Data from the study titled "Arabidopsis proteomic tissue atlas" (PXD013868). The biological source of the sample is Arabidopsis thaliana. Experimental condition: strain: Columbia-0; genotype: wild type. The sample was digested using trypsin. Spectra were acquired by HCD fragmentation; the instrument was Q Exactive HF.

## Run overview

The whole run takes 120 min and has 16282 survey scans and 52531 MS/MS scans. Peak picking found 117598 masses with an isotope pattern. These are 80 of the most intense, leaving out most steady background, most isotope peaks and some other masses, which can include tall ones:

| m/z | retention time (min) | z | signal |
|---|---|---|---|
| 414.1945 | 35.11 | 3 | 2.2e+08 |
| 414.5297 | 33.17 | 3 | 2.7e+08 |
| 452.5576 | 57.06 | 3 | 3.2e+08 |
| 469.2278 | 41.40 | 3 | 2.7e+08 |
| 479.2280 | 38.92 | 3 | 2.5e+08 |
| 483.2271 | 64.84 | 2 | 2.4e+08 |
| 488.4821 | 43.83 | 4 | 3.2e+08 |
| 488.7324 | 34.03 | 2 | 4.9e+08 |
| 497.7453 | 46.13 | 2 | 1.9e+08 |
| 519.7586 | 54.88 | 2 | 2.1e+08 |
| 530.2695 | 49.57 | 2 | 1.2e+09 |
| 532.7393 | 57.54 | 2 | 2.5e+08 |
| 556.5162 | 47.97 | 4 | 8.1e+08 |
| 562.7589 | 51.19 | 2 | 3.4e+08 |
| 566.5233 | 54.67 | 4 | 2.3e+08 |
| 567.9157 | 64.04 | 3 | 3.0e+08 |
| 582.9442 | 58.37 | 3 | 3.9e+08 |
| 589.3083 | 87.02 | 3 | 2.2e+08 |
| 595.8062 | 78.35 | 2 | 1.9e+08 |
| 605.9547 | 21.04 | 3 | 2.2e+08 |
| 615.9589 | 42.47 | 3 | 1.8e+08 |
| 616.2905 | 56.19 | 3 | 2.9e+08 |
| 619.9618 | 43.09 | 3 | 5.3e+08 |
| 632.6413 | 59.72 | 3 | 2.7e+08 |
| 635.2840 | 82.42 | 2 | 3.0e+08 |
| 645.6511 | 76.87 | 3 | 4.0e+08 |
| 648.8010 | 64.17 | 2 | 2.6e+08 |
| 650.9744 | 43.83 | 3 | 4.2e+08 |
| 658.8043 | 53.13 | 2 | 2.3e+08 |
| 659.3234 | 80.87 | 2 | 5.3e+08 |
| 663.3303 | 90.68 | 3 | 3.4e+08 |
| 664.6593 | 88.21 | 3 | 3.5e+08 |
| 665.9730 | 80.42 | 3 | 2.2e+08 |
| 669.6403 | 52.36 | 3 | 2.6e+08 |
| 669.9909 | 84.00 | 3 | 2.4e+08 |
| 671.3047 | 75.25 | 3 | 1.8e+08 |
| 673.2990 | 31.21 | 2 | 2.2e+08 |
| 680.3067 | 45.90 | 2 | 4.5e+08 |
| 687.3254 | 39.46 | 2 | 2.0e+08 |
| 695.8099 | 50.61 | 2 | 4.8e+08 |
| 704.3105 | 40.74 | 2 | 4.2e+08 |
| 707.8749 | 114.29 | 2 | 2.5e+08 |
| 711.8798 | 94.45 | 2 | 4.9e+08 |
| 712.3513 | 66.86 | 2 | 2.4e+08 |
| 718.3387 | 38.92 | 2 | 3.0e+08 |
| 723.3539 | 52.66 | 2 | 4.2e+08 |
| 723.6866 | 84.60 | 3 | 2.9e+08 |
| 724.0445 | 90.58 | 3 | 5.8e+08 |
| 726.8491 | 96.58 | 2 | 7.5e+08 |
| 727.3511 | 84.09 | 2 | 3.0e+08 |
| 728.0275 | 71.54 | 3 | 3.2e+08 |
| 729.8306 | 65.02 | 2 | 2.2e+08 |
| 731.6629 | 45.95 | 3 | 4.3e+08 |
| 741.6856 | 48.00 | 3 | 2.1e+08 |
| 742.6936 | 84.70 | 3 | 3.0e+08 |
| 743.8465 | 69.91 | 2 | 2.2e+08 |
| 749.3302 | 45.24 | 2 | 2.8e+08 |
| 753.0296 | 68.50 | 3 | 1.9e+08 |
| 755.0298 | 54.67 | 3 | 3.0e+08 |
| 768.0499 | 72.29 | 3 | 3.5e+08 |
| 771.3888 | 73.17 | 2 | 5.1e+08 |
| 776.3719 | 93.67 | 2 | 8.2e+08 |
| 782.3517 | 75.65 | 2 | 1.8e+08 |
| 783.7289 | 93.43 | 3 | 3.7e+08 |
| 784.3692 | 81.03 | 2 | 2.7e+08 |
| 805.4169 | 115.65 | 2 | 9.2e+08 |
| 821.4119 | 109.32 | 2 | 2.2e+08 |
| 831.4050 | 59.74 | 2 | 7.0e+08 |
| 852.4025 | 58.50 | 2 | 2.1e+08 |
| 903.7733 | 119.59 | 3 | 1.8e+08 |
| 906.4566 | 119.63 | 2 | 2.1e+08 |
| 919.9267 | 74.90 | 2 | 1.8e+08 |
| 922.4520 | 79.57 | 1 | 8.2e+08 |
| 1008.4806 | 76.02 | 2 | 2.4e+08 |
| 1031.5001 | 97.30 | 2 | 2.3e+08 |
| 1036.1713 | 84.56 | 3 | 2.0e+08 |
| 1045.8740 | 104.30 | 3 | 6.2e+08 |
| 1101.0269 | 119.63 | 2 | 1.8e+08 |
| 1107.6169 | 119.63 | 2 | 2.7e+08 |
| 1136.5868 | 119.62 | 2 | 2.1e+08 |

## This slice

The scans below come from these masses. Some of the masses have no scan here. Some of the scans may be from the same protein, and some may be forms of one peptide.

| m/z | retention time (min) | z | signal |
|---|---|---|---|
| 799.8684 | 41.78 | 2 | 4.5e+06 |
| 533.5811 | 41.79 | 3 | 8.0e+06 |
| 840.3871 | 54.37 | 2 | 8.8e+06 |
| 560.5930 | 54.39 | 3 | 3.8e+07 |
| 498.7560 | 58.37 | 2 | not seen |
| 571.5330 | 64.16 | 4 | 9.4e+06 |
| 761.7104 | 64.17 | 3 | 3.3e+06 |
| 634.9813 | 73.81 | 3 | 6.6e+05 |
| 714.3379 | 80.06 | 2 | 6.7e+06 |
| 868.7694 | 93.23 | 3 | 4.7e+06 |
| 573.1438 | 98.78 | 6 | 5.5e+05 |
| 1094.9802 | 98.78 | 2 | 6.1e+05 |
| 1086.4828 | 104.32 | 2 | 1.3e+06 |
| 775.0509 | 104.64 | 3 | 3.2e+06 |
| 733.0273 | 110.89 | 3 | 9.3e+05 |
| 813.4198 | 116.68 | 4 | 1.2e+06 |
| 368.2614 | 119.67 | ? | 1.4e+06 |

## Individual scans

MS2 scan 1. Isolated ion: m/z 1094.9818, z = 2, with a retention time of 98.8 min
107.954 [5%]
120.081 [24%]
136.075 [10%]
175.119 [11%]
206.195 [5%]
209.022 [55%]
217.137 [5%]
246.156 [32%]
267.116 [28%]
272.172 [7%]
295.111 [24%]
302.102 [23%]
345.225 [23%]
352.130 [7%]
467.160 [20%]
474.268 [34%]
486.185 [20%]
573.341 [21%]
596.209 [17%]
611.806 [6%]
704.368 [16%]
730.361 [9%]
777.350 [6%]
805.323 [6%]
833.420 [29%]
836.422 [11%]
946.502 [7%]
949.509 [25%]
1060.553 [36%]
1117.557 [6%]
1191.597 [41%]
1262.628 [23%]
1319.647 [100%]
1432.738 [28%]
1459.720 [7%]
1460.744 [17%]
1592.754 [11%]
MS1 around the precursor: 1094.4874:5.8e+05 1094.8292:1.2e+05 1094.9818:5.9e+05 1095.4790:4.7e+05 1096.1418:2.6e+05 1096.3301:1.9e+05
Proposed peptides:
1. M(ox)FGDEC(cam)LGAMNIEMVEVAR at M+1 - very strong
Peak labels:
107.954 [5%] ?
120.081 [24%] imm. F
136.075 [10%] ?
175.119 [11%] y1
206.195 [5%] ?
209.022 [55%] ?
217.137 [5%] ?
246.156 [32%] y2
267.116 [28%] a2
272.172 [7%] ?
295.111 [24%] b2
302.102 [23%] ?
345.225 [23%] y3
352.130 [7%] b3
467.160 [20%] b4
474.268 [34%] y4
486.185 [20%] ?
573.341 [21%] y5
596.209 [17%] b5
611.806 [6%] ?
704.368 [16%] y6
730.361 [9%] ?
777.350 [6%] ?
805.323 [6%] b7-CH4SO
833.420 [29%] y7
836.422 [11%] ?
946.502 [7%] y8
949.509 [25%] ?
1060.553 [36%] y9
1117.557 [6%] ?
1191.597 [41%] y10
1262.628 [23%] y11
1319.647 [100%] y12
1432.738 [28%] y13
1459.720 [7%] ?
1460.744 [17%] ?
1592.754 [11%] y14

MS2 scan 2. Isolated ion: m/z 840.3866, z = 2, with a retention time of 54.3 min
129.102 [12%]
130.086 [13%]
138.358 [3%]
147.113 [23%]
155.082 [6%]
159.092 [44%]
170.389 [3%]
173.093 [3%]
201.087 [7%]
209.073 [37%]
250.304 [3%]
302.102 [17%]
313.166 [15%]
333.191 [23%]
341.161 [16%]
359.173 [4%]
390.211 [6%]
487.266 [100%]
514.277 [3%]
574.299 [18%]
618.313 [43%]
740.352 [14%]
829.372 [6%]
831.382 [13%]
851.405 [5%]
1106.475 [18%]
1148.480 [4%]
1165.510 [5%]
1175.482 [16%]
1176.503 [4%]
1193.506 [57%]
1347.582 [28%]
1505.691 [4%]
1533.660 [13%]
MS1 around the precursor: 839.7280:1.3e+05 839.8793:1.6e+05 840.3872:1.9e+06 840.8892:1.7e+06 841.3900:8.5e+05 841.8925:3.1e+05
Proposed peptides:
1. AEEDLRDNYSPGWK - very strong
Peak labels:
129.102 [12%] y1-H2O
130.086 [13%] y1-NH3
138.358 [3%] ?
147.113 [23%] y1
155.082 [6%] internal PG
159.092 [44%] imm. W
170.389 [3%] ?
173.093 [3%] a2
201.087 [7%] b2
209.073 [37%] ?
250.304 [3%] ?
302.102 [17%] ?
313.166 [15%] ?
333.191 [23%] y2
341.161 [16%] internal PGW
359.173 [4%] ?
390.211 [6%] y3
487.266 [100%] y4
514.277 [3%] ?
574.299 [18%] y5
618.313 [43%] y10^2+
740.352 [14%] y12^2+
829.372 [6%] b7
831.382 [13%] precursor-H2O^2+
851.405 [5%] y7
1106.475 [18%] b9
1148.480 [4%] ?
1165.510 [5%] a10
1175.482 [16%] ?
1176.503 [4%] ?
1193.506 [57%] b10
1347.582 [28%] b12
1505.691 [4%] ?
1533.660 [13%] b13

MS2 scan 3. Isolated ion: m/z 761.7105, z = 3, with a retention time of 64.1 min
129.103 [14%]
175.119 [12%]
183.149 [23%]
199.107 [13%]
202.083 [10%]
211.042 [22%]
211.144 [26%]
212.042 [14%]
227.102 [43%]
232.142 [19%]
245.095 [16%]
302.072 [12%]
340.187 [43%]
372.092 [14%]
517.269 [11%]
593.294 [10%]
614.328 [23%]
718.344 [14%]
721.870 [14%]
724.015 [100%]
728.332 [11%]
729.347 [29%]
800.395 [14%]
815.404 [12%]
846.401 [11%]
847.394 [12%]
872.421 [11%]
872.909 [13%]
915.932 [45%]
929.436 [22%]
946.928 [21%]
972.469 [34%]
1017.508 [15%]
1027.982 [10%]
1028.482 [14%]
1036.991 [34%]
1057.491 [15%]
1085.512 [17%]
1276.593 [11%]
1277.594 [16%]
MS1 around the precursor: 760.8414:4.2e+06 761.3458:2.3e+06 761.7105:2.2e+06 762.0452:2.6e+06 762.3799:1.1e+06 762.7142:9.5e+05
Proposed peptides:
1. LPELSDADKEKQEADYIYR - very strong
Peak labels:
129.103 [14%] ?
175.119 [12%] y1
183.149 [23%] a2
199.107 [13%] internal PE-CO
202.083 [10%] ?
211.042 [22%] ?
211.144 [26%] b2
212.042 [14%] ?
227.102 [43%] internal PE
232.142 [19%] ?
245.095 [16%] ?
302.072 [12%] ?
340.187 [43%] b3
372.092 [14%] ?
517.269 [11%] ?
593.294 [10%] y9^2+
614.328 [23%] y4
718.344 [14%] ?
721.870 [14%] y11^2+
724.015 [100%] y18^3+
728.332 [11%] ?
729.347 [29%] y5
800.395 [14%] y6
815.404 [12%] ?
846.401 [11%] ?
847.394 [12%] ?
872.421 [11%] y14^2+
872.909 [13%] ?
915.932 [45%] y15^2+
929.436 [22%] y7
946.928 [21%] ?
972.469 [34%] y16^2+
1017.508 [15%] ?
1027.982 [10%] y17-H2O^2+
1028.482 [14%] y17-NH3^2+
1036.991 [34%] y17^2+
1057.491 [15%] y8
1085.512 [17%] y18^2+
1276.593 [11%] ?
1277.594 [16%] ?

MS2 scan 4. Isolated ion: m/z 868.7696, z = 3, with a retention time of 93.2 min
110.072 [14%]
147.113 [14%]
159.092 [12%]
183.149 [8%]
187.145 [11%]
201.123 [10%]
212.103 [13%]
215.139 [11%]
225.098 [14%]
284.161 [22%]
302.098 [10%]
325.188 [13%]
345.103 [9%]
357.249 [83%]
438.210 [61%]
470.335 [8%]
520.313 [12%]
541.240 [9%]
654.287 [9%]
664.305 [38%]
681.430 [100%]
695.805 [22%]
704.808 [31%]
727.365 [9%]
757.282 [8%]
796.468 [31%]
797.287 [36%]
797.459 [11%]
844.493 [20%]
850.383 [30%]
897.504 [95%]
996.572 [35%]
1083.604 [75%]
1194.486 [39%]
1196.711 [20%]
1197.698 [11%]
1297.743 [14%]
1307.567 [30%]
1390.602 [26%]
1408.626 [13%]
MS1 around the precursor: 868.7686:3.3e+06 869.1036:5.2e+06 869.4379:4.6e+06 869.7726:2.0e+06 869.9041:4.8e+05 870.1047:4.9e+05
Proposed peptides:
1. HSVNPEWNDDLTLSVTDPNLPIK - very strong
Peak labels:
110.072 [14%] imm. H
147.113 [14%] y1
159.092 [12%] imm. W
183.149 [8%] ?
187.145 [11%] internal LT-CO
201.123 [10%] internal LS
212.103 [13%] internal NP
215.139 [11%] internal LT
225.098 [14%] b2
284.161 [22%] ?
302.098 [10%] ?
325.188 [13%] internal PNL
345.103 [9%] internal NDD
357.249 [83%] y3
438.210 [61%] b4
470.335 [8%] y4
520.313 [12%] ?
541.240 [9%] ?
654.287 [9%] b11^2+
664.305 [38%] b6
681.430 [100%] y6
695.805 [22%] b12-H2O^2+
704.808 [31%] b12^2+
727.365 [9%] ?
757.282 [8%] internal PEWNDD
796.468 [31%] ?
797.287 [36%] ?
797.459 [11%] ?
844.493 [20%] ?
850.383 [30%] b7
897.504 [95%] y8
996.572 [35%] y9
1083.604 [75%] y10
1194.486 [39%] b10
1196.711 [20%] ?
1197.698 [11%] ?
1297.743 [14%] y12
1307.567 [30%] b11
1390.602 [26%] b12-H2O
1408.626 [13%] b12

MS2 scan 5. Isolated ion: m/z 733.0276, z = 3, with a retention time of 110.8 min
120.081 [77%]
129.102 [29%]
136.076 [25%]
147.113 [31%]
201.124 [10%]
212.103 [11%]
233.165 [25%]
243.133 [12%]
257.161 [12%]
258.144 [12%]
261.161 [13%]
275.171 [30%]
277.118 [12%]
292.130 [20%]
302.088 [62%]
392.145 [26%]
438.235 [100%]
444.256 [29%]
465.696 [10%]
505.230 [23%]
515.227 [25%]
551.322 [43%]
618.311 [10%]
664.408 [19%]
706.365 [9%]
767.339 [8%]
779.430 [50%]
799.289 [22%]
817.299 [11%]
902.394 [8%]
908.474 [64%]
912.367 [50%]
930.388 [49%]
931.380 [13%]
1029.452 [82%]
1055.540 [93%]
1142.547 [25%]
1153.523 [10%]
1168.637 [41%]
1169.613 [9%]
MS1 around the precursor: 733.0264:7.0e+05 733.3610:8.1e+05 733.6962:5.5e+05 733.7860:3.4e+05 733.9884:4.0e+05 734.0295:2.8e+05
Proposed peptides:
1. MC(cam)HAETSLVLFEDLIYQK - very strong
Peak labels:
120.081 [77%] imm. F
129.102 [29%] y1-H2O
136.076 [25%] imm. Y
147.113 [31%] y1
201.124 [10%] internal SL
212.103 [11%] ?
233.165 [25%] internal LF-CO
243.133 [12%] ?
257.161 [12%] y2-H2O
258.144 [12%] y2-NH3
261.161 [13%] internal LF
275.171 [30%] y2
277.118 [12%] internal FE
292.130 [20%] internal YQ
302.088 [62%] ?
392.145 [26%] internal FED
438.235 [100%] y3
444.256 [29%] ?
465.696 [10%] b8^2+
505.230 [23%] internal LFED
515.227 [25%] b9^2+
551.322 [43%] y4
618.311 [10%] ?
664.408 [19%] y5
706.365 [9%] ?
767.339 [8%] b13^2+
779.430 [50%] y6
799.289 [22%] b7-H2O
817.299 [11%] b7
902.394 [8%] ?
908.474 [64%] y7
912.367 [50%] b8-H2O
930.388 [49%] b8
931.380 [13%] ?
1029.452 [82%] b9
1055.540 [93%] y8
1142.547 [25%] b10
1153.523 [10%] ?
1168.637 [41%] y9
1169.613 [9%] ?

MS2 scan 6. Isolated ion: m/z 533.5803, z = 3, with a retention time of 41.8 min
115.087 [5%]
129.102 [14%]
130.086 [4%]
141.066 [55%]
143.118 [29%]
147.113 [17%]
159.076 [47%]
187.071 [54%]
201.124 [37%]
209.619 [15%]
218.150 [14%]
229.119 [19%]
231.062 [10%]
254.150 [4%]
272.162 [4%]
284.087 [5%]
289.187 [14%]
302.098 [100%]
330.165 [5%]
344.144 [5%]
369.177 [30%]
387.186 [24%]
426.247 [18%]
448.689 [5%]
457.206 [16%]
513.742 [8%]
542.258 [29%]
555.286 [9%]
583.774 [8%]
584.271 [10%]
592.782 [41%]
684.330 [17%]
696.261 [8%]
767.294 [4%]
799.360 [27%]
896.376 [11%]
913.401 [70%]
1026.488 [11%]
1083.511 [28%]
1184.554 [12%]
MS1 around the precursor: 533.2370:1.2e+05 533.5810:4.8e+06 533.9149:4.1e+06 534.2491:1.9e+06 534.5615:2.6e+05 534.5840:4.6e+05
Proposed peptides:
1. ADDLTGINDEEHAAK - very strong
Peak labels:
115.087 [5%] ?
129.102 [14%] y1-H2O
130.086 [4%] y1-NH3
141.066 [55%] ?
143.118 [29%] ?
147.113 [17%] y1
159.076 [47%] a2
187.071 [54%] b2
201.124 [37%] y2-NH3
209.619 [15%] ?
218.150 [14%] y2
229.119 [19%] internal DL
231.062 [10%] internal DD
254.150 [4%] ?
272.162 [4%] y3-NH3
284.087 [5%] b3-H2O
289.187 [14%] y3
302.098 [100%] b3
330.165 [5%] internal DLT
344.144 [5%] internal DDL
369.177 [30%] ?
387.186 [24%] internal DLTG
426.247 [18%] y4
448.689 [5%] y8-NH3^2+
457.206 [16%] y8^2+
513.742 [8%] y9^2+
542.258 [29%] y10^2+
555.286 [9%] y5
583.774 [8%] y11-H2O^2+
584.271 [10%] y11-NH3^2+
592.782 [41%] y11^2+
684.330 [17%] y6
696.261 [8%] ?
767.294 [4%] ?
799.360 [27%] y7
896.376 [11%] y8-NH3
913.401 [70%] y8
1026.488 [11%] y9
1083.511 [28%] y10
1184.554 [12%] y11

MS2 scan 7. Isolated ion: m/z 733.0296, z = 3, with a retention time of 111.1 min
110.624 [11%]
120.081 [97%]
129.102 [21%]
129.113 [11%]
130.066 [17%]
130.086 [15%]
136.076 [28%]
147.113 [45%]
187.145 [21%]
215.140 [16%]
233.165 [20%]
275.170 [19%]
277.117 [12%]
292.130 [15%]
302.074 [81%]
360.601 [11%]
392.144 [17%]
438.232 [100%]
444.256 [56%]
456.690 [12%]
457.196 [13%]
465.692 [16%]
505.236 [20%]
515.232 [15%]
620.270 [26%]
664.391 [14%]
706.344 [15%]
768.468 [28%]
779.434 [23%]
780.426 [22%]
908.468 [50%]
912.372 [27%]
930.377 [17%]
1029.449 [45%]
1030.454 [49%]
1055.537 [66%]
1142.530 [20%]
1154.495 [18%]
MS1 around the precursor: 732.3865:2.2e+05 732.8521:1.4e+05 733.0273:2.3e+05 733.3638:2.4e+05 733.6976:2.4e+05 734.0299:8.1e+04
Same precursor as scan 5 and at about the same time. Recurring here: that scan's b9^2+, b10, y1, y2, y3, y6, y7 and y8.
Proposed peptides:
1. MC(cam)HAETSLVLFEDLIYQK - very strong
Peak labels:
110.624 [11%] ?
120.081 [97%] imm. F
129.102 [21%] y1-H2O
129.113 [11%] ?
130.066 [17%] ?
130.086 [15%] y1-NH3
136.076 [28%] imm. Y
147.113 [45%] y1
187.145 [21%] ?
215.140 [16%] ?
233.165 [20%] ?
275.170 [19%] y2
277.117 [12%] internal FE
292.130 [15%] internal YQ
302.074 [81%] ?
360.601 [11%] ?
392.144 [17%] internal FED
438.232 [100%] y3
444.256 [56%] ?
456.690 [12%] b8-H2O^2+
457.196 [13%] ?
465.692 [16%] b8^2+
505.236 [20%] ?
515.232 [15%] b9^2+
620.270 [26%] ?
664.391 [14%] ?
706.344 [15%] ?
768.468 [28%] ?
779.434 [23%] y6
780.426 [22%] ?
908.468 [50%] y7
912.372 [27%] b8-H2O
930.377 [17%] b8
1029.449 [45%] b9
1030.454 [49%] b9 M+1
1055.537 [66%] y8
1142.530 [20%] b10
1154.495 [18%] ?

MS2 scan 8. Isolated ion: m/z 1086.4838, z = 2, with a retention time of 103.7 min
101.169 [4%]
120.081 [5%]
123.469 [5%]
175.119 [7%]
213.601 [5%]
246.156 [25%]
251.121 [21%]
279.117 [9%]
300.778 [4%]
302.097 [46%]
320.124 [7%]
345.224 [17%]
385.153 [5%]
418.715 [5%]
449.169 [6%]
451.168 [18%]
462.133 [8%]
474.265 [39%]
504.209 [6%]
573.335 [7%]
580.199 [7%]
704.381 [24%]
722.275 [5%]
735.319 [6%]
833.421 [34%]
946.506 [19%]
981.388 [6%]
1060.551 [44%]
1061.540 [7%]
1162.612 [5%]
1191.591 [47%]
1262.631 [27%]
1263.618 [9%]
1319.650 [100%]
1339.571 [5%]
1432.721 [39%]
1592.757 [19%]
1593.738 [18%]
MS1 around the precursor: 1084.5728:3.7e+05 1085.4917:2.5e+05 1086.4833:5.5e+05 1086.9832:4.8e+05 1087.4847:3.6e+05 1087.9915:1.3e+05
Proposed peptides:
1. MFGDEC(cam)LGAMNIEMVEVAR - very strong
Peak labels:
101.169 [4%] ?
120.081 [5%] imm. F
123.469 [5%] ?
175.119 [7%] y1
213.601 [5%] ?
246.156 [25%] y2
251.121 [21%] a2
279.117 [9%] b2
300.778 [4%] ?
302.097 [46%] internal GDE
320.124 [7%] internal FGD
345.224 [17%] y3
385.153 [5%] ?
418.715 [5%] ?
449.169 [6%] internal FGDE
451.168 [18%] b4
462.133 [8%] internal GDEC(cam)
474.265 [39%] y4
504.209 [6%] ?
573.335 [7%] y5
580.199 [7%] b5
704.381 [24%] y6
722.275 [5%] ?
735.319 [6%] ?
833.421 [34%] y7
946.506 [19%] y8
981.388 [6%] b9
1060.551 [44%] y9
1061.540 [7%] ?
1162.612 [5%] ?
1191.591 [47%] y10
1262.631 [27%] y11
1263.618 [9%] ?
1319.650 [100%] y12
1339.571 [5%] b12
1432.721 [39%] y13
1592.757 [19%] y14
1593.738 [18%] ?

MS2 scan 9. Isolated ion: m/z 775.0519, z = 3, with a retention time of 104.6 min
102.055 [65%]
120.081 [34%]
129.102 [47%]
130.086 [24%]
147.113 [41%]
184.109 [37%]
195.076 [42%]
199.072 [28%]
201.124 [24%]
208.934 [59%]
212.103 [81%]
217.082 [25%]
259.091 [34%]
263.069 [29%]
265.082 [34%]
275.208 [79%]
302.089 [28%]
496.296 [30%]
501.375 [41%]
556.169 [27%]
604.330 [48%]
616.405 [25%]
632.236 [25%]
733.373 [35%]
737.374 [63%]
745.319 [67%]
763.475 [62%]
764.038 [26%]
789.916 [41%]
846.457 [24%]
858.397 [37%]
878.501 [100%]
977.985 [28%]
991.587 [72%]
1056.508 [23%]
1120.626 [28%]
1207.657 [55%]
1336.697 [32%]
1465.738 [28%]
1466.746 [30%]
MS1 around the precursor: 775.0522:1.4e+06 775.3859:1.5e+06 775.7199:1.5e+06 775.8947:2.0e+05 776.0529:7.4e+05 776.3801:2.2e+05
Proposed peptides:
1. NPSADM(ox)LLEESELDFDLIKK - very strong
Peak labels:
102.055 [65%] imm. E
120.081 [34%] imm. F
129.102 [47%] y1-H2O
130.086 [24%] y1-NH3
147.113 [41%] y1
184.109 [37%] a2
195.076 [42%] b2-NH3
199.072 [28%] internal ES-H2O
201.124 [24%] ?
208.934 [59%] ?
212.103 [81%] b2
217.082 [25%] internal ES
259.091 [34%] internal EE
263.069 [29%] internal DM(ox)
265.082 [34%] ?
275.208 [79%] y2
302.089 [28%] ?
496.296 [30%] y8^2+
501.375 [41%] y4
556.169 [27%] ?
604.330 [48%] y10^2+
616.405 [25%] y5
632.236 [25%] b6
733.373 [35%] y12^2+
737.374 [63%] ?
745.319 [67%] b7
763.475 [62%] y6
764.038 [26%] ?
789.916 [41%] y13^2+
846.457 [24%] y14^2+
858.397 [37%] b8
878.501 [100%] y7
977.985 [28%] ?
991.587 [72%] y8
1056.508 [23%] y18^2+
1120.626 [28%] y9
1207.657 [55%] y10
1336.697 [32%] y11
1465.738 [28%] y12
1466.746 [30%] y12 M+1

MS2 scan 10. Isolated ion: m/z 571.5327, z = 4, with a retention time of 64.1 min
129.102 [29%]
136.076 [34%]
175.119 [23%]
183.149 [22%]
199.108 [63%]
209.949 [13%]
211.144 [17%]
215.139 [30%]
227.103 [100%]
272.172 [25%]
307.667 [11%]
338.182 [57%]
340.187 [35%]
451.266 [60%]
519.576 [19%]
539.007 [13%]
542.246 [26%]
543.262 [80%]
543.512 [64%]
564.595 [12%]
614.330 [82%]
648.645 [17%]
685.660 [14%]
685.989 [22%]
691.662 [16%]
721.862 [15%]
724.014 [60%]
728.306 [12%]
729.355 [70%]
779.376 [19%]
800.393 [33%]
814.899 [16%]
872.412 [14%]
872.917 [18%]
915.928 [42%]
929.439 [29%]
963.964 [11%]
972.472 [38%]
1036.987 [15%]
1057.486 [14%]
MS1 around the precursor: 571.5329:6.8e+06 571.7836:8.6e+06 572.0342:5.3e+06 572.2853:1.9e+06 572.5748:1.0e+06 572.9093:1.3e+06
Same neutral mass as scan 3, at another charge and at about the same time. Shared peaks include that scan's y7, y8, y11^2+, y14^2+, y15^2+, y16^2+, y17^2+ and y18^3+.
Proposed peptides:
1. LPELSDADKEKQEADYIYR - very strong
Peak labels:
129.102 [29%] ?
136.076 [34%] imm. Y
175.119 [23%] y1
183.149 [22%] a2
199.108 [63%] internal PE-CO
209.949 [13%] ?
211.144 [17%] b2
215.139 [30%] ?
227.103 [100%] internal PE
272.172 [25%] ?
307.667 [11%] y4^2+
338.182 [57%] y2
340.187 [35%] b3
451.266 [60%] y3
519.576 [19%] ?
539.007 [13%] ?
542.246 [26%] internal PELSD
543.262 [80%] y18^4+
543.512 [64%] y18^4+ M+1
564.595 [12%] ?
614.330 [82%] y4
648.645 [17%] y16^3+
685.660 [14%] ?
685.989 [22%] ?
691.662 [16%] y17^3+
721.862 [15%] y11^2+
724.014 [60%] y18^3+
728.306 [12%] ?
729.355 [70%] y5
779.376 [19%] y12^2+
800.393 [33%] y6
814.899 [16%] y13^2+
872.412 [14%] y14^2+
872.917 [18%] y14^2+ M+1
915.928 [42%] y15^2+
929.439 [29%] y7
963.964 [11%] y16-NH3^2+
972.472 [38%] y16^2+
1036.987 [15%] y17^2+
1057.486 [14%] y8

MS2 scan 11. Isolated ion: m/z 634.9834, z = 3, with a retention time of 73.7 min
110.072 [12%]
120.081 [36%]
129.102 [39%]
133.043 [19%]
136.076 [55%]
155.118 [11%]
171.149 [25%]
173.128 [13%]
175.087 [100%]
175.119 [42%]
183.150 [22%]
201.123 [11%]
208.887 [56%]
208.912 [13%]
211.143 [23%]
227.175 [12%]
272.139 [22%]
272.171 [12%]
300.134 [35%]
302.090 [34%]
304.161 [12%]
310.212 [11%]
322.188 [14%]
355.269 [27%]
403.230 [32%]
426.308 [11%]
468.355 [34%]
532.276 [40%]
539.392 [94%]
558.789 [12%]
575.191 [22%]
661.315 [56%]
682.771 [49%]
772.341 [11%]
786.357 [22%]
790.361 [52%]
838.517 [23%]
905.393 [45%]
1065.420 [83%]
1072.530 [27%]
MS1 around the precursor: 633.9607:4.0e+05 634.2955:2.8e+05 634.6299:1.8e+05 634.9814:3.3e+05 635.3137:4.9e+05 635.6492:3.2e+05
Proposed peptides:
1. KLILAPW(ox)C(cam)DEEEVER - moderate
Peak labels:
110.072 [12%] ?
120.081 [36%] ?
129.102 [39%] ?
133.043 [19%] imm. C(cam)
136.076 [55%] ?
155.118 [11%] ?
171.149 [25%] ?
173.128 [13%] ?
175.087 [100%] ?
175.119 [42%] y1
183.150 [22%] ?
201.123 [11%] ?
208.887 [56%] ?
208.912 [13%] ?
211.143 [23%] ?
227.175 [12%] internal LI
272.139 [22%] internal PW(ox)-CO
272.171 [12%] ?
300.134 [35%] internal PW(ox)
302.090 [34%] ?
304.161 [12%] y2
310.212 [11%] b6-NH3^2+
322.188 [14%] ?
355.269 [27%] b3
403.230 [32%] y3
426.308 [11%] ?
468.355 [34%] b4
532.276 [40%] y4
539.392 [94%] b5
558.789 [12%] ?
575.191 [22%] internal PW(ox)C(cam)D
661.315 [56%] y5
682.771 [49%] y10^2+
772.341 [11%] y6-H2O
786.357 [22%] ?
790.361 [52%] y6
838.517 [23%] b7
905.393 [45%] y7
1065.420 [83%] y8
1072.530 [27%] ?

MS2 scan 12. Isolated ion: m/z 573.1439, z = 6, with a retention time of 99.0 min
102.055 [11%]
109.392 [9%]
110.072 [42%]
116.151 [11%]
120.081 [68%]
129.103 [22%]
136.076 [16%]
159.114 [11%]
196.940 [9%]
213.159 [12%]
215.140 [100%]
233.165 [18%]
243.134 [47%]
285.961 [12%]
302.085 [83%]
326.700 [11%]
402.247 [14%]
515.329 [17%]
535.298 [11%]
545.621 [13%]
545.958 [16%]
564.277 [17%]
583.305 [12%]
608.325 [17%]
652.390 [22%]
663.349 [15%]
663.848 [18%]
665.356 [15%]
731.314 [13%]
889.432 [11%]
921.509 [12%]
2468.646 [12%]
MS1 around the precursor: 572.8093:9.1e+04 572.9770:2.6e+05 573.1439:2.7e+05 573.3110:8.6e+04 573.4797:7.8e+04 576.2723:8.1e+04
Proposed peptides:
1. LEPSEHLVIKPHPFHDLVQFTSLDHLLNR at M+2 - weak
Peak labels:
102.055 [11%] imm. E
109.392 [9%] ?
110.072 [42%] imm. H
116.151 [11%] ?
120.081 [68%] imm. F
129.103 [22%] ?
136.076 [16%] ?
159.114 [11%] ?
196.940 [9%] ?
213.159 [12%] internal LV
215.140 [100%] a2
233.165 [18%] ?
243.134 [47%] b2
285.961 [12%] ?
302.085 [83%] ?
326.700 [11%] y5^2+
402.247 [14%] y3
515.329 [17%] y4
535.298 [11%] ?
545.621 [13%] ?
545.958 [16%] ?
564.277 [17%] internal PSEHL
583.305 [12%] ?
608.325 [17%] y10^2+
652.390 [22%] y5
663.349 [15%] y11-H2O^2+
663.848 [18%] y11-NH3^2+
665.356 [15%] ?
731.314 [13%] ?
889.432 [11%] ?
921.509 [12%] ?
2468.646 [12%] ?

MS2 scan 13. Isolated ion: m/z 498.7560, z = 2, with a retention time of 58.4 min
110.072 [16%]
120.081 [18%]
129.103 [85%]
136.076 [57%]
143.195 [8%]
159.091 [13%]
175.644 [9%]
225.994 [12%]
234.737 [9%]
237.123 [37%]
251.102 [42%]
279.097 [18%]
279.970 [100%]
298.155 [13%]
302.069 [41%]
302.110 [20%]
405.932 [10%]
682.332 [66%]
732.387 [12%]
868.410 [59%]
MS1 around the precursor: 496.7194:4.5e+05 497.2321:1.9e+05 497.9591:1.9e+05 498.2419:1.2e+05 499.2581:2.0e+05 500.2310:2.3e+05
Proposed peptides:
1. KWTYWGR - strong
Peak labels:
110.072 [16%] ?
120.081 [18%] ?
129.103 [85%] ?
136.076 [57%] imm. Y
143.195 [8%] ?
159.091 [13%] imm. W
175.644 [9%] ?
225.994 [12%] ?
234.737 [9%] ?
237.123 [37%] ?
251.102 [42%] ?
279.097 [18%] ?
279.970 [100%] ?
298.155 [13%] b2-NH3
302.069 [41%] ?
302.110 [20%] ?
405.932 [10%] ?
682.332 [66%] y5
732.387 [12%] ?
868.410 [59%] y6

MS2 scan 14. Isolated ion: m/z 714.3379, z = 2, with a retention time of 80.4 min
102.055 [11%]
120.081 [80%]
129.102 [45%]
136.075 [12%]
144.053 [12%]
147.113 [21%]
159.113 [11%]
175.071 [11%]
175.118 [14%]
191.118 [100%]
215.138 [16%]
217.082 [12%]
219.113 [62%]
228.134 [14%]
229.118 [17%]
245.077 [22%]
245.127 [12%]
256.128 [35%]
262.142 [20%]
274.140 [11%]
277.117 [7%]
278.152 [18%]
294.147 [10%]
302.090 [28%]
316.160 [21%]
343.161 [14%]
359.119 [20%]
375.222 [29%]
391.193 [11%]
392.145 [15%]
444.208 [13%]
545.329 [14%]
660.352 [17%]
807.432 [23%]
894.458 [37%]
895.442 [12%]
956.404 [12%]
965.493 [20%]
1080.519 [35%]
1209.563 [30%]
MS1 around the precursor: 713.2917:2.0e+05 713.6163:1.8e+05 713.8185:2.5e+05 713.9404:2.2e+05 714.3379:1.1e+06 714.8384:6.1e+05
Proposed peptides:
1. AFEDASFDAVIDK - very strong
Peak labels:
102.055 [11%] imm. E
120.081 [80%] imm. F
129.102 [45%] y1-H2O
136.075 [12%] ?
144.053 [12%] ?
147.113 [21%] y1
159.113 [11%] ?
175.071 [11%] ?
175.118 [14%] ?
191.118 [100%] a2
215.138 [16%] ?
217.082 [12%] internal ED-CO
219.113 [62%] b2
228.134 [14%] ?
229.118 [17%] internal ID
245.077 [22%] internal ED
245.127 [12%] ?
256.128 [35%] ?
262.142 [20%] y2
274.140 [11%] ?
277.117 [7%] internal FE
278.152 [18%] ?
294.147 [10%] ?
302.090 [28%] ?
316.160 [21%] ?
343.161 [14%] ?
359.119 [20%] ?
375.222 [29%] y3
391.193 [11%] ?
392.145 [15%] internal FED
444.208 [13%] ?
545.329 [14%] y5
660.352 [17%] y6
807.432 [23%] y7
894.458 [37%] y8
895.442 [12%] ?
956.404 [12%] ?
965.493 [20%] y9
1080.519 [35%] y10
1209.563 [30%] y11

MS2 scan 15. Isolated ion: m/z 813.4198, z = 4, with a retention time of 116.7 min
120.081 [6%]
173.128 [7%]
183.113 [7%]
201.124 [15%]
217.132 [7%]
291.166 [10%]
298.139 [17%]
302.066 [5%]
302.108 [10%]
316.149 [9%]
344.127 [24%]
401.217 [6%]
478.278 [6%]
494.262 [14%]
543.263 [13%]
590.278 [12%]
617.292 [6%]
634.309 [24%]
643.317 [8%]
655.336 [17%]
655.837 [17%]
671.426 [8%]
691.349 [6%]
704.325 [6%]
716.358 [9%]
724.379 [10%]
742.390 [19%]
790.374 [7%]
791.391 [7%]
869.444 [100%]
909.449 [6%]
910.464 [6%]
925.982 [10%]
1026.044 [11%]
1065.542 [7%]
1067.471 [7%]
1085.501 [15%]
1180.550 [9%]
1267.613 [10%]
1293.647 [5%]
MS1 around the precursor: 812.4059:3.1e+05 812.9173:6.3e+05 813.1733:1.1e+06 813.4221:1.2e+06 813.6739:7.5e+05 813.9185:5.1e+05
Proposed peptides:
1. LGHGIYTPMDISLLPPLHLIYAENPSDSGK at M+2 - strong
Peak labels:
120.081 [6%] ?
173.128 [7%] internal IS-CO
183.113 [7%] internal IS-H2O
201.124 [15%] internal IS
217.132 [7%] ?
291.166 [10%] y3
298.139 [17%] internal DIS-H2O
302.066 [5%] ?
302.108 [10%] ?
316.149 [9%] internal DIS
344.127 [24%] internal PMD
401.217 [6%] ?
478.278 [6%] b5
494.262 [14%] ?
543.263 [13%] b10^2+
590.278 [12%] y6
617.292 [6%] ?
634.309 [24%] b12-H2O^2+
643.317 [8%] b12^2+
655.336 [17%] ?
655.837 [17%] ?
671.426 [8%] internal PPLHLI
691.349 [6%] ?
704.325 [6%] y7
716.358 [9%] ?
724.379 [10%] b7-H2O
742.390 [19%] b7
790.374 [7%] ?
791.391 [7%] ?
869.444 [100%] y16^2+
909.449 [6%] ?
910.464 [6%] ?
925.982 [10%] y17^2+
1026.044 [11%] y19^2+
1065.542 [7%] ?
1067.471 [7%] y10
1085.501 [15%] b10
1180.550 [9%] y11
1267.613 [10%] b12-H2O
1293.647 [5%] y12

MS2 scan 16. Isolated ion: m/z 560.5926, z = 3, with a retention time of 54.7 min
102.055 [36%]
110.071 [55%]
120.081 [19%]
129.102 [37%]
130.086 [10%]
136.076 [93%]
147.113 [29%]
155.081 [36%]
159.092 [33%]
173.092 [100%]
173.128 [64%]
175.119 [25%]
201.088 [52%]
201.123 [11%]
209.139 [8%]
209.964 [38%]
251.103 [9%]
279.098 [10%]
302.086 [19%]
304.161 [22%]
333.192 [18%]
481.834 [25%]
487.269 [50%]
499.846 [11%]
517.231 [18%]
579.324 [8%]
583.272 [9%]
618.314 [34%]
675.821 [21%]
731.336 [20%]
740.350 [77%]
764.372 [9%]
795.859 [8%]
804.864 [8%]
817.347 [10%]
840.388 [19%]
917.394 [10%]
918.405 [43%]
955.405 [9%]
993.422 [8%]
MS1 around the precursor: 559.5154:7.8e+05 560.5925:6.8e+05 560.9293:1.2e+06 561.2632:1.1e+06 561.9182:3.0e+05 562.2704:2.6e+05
Same neutral mass as scan 2, in a different charge state and at about the same time. Shared peaks include scan 2's b2, y1, y2, y4, y10^2+ and y12^2+.
Proposed peptides:
1. AEEDLRDNYSPGWK - very strong
Peak labels:
102.055 [36%] imm. E
110.071 [55%] ?
120.081 [19%] ?
129.102 [37%] y1-H2O
130.086 [10%] y1-NH3
136.076 [93%] imm. Y
147.113 [29%] y1
155.081 [36%] internal PG
159.092 [33%] imm. W
173.092 [100%] a2
173.128 [64%] ?
175.119 [25%] ?
201.088 [52%] b2
201.123 [11%] ?
209.139 [8%] ?
209.964 [38%] ?
251.103 [9%] internal YS
279.098 [10%] ?
302.086 [19%] ?
304.161 [22%] ?
333.192 [18%] y2
481.834 [25%] ?
487.269 [50%] y4
499.846 [11%] ?
517.231 [18%] ?
579.324 [8%] ?
583.272 [9%] ?
618.314 [34%] y10^2+
675.821 [21%] y11^2+
731.336 [20%] y12-H2O^2+
740.350 [77%] y12^2+
764.372 [9%] ?
795.859 [8%] y13-H2O^2+
804.864 [8%] y13^2+
817.347 [10%] ?
840.388 [19%] precursor^2+
917.394 [10%] ?
918.405 [43%] ?
955.405 [9%] ?
993.422 [8%] ?

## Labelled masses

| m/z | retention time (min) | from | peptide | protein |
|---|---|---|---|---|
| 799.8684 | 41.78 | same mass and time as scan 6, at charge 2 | ADDLTGINDEEHAAK | NAI2 |
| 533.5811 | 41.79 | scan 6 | ADDLTGINDEEHAAK | NAI2 |
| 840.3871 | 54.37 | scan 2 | AEEDLRDNYSPGWK | At3g62120 |
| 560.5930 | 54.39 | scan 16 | AEEDLRDNYSPGWK | At3g62120 |
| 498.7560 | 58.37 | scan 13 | KWTYWGR | At3g62120 |
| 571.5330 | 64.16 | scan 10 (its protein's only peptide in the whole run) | LPELSDADKEKQEADYIYR | hypothetical protein (A0A7G2EXT7) (rests on one peptide) |
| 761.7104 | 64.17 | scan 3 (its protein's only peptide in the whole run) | LPELSDADKEKQEADYIYR | hypothetical protein (A0A7G2EXT7) (rests on one peptide) |
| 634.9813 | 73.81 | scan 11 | KLILAPW(ox)C(cam)DEEEVER (uncertain) | At3g62120, if the peptide is right |
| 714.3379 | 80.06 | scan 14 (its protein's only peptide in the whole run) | AFEDASFDAVIDK | Methyltransferase type 11 domain-containing protein (Q9LUT4) (rests on one peptide) |
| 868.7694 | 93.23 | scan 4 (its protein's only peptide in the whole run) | HSVNPEWNDDLTLSVTDPNLPIK | CAR1 (rests on one peptide) |
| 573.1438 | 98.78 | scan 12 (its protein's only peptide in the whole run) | LEPSEHLVIKPHPFHDLVQFTSLDHLLNR at M+2 (uncertain) | GLCAK1, if the peptide is right (rests on one peptide) |
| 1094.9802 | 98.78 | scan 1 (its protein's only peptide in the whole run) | M(ox)FGDEC(cam)LGAMNIEMVEVAR at M+1 | GLCAK1 (or a close relative) (rests on one peptide) |
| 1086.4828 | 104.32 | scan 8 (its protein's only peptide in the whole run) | MFGDEC(cam)LGAMNIEMVEVAR | GLCAK1 (or a close relative) (rests on one peptide) |
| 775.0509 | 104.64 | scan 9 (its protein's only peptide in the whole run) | NPSADM(ox)LLEESELDFDLIKK | At1g66430 (rests on one peptide) |
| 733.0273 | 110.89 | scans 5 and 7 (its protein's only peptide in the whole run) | MC(cam)HAETSLVLFEDLIYQK | MYOB12 (rests on one peptide) |
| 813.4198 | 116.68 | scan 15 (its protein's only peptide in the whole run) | LGHGIYTPMDISLLPPLHLIYAENPSDSGK at M+2 | GLCAK1 (rests on one peptide) |
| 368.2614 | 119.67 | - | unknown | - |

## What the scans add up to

- Scans 1, 8 and 15: 2 peptides of Glucuronokinase 1 (GLCAK1, Q93ZC9). These scans cover residues 201-230 and 286-304 of its 362 residues. 1 of the peptides could also come from a close relative. Scan 12 may belong here too.
- Scans 2, 13 and 16: 2 peptides of Proline--tRNA ligase, cytoplasmic (At3g62120, Q9M1R2). These scans cover residues 368-381 and 522-528 of its 530 residues. Scan 11 may belong here too.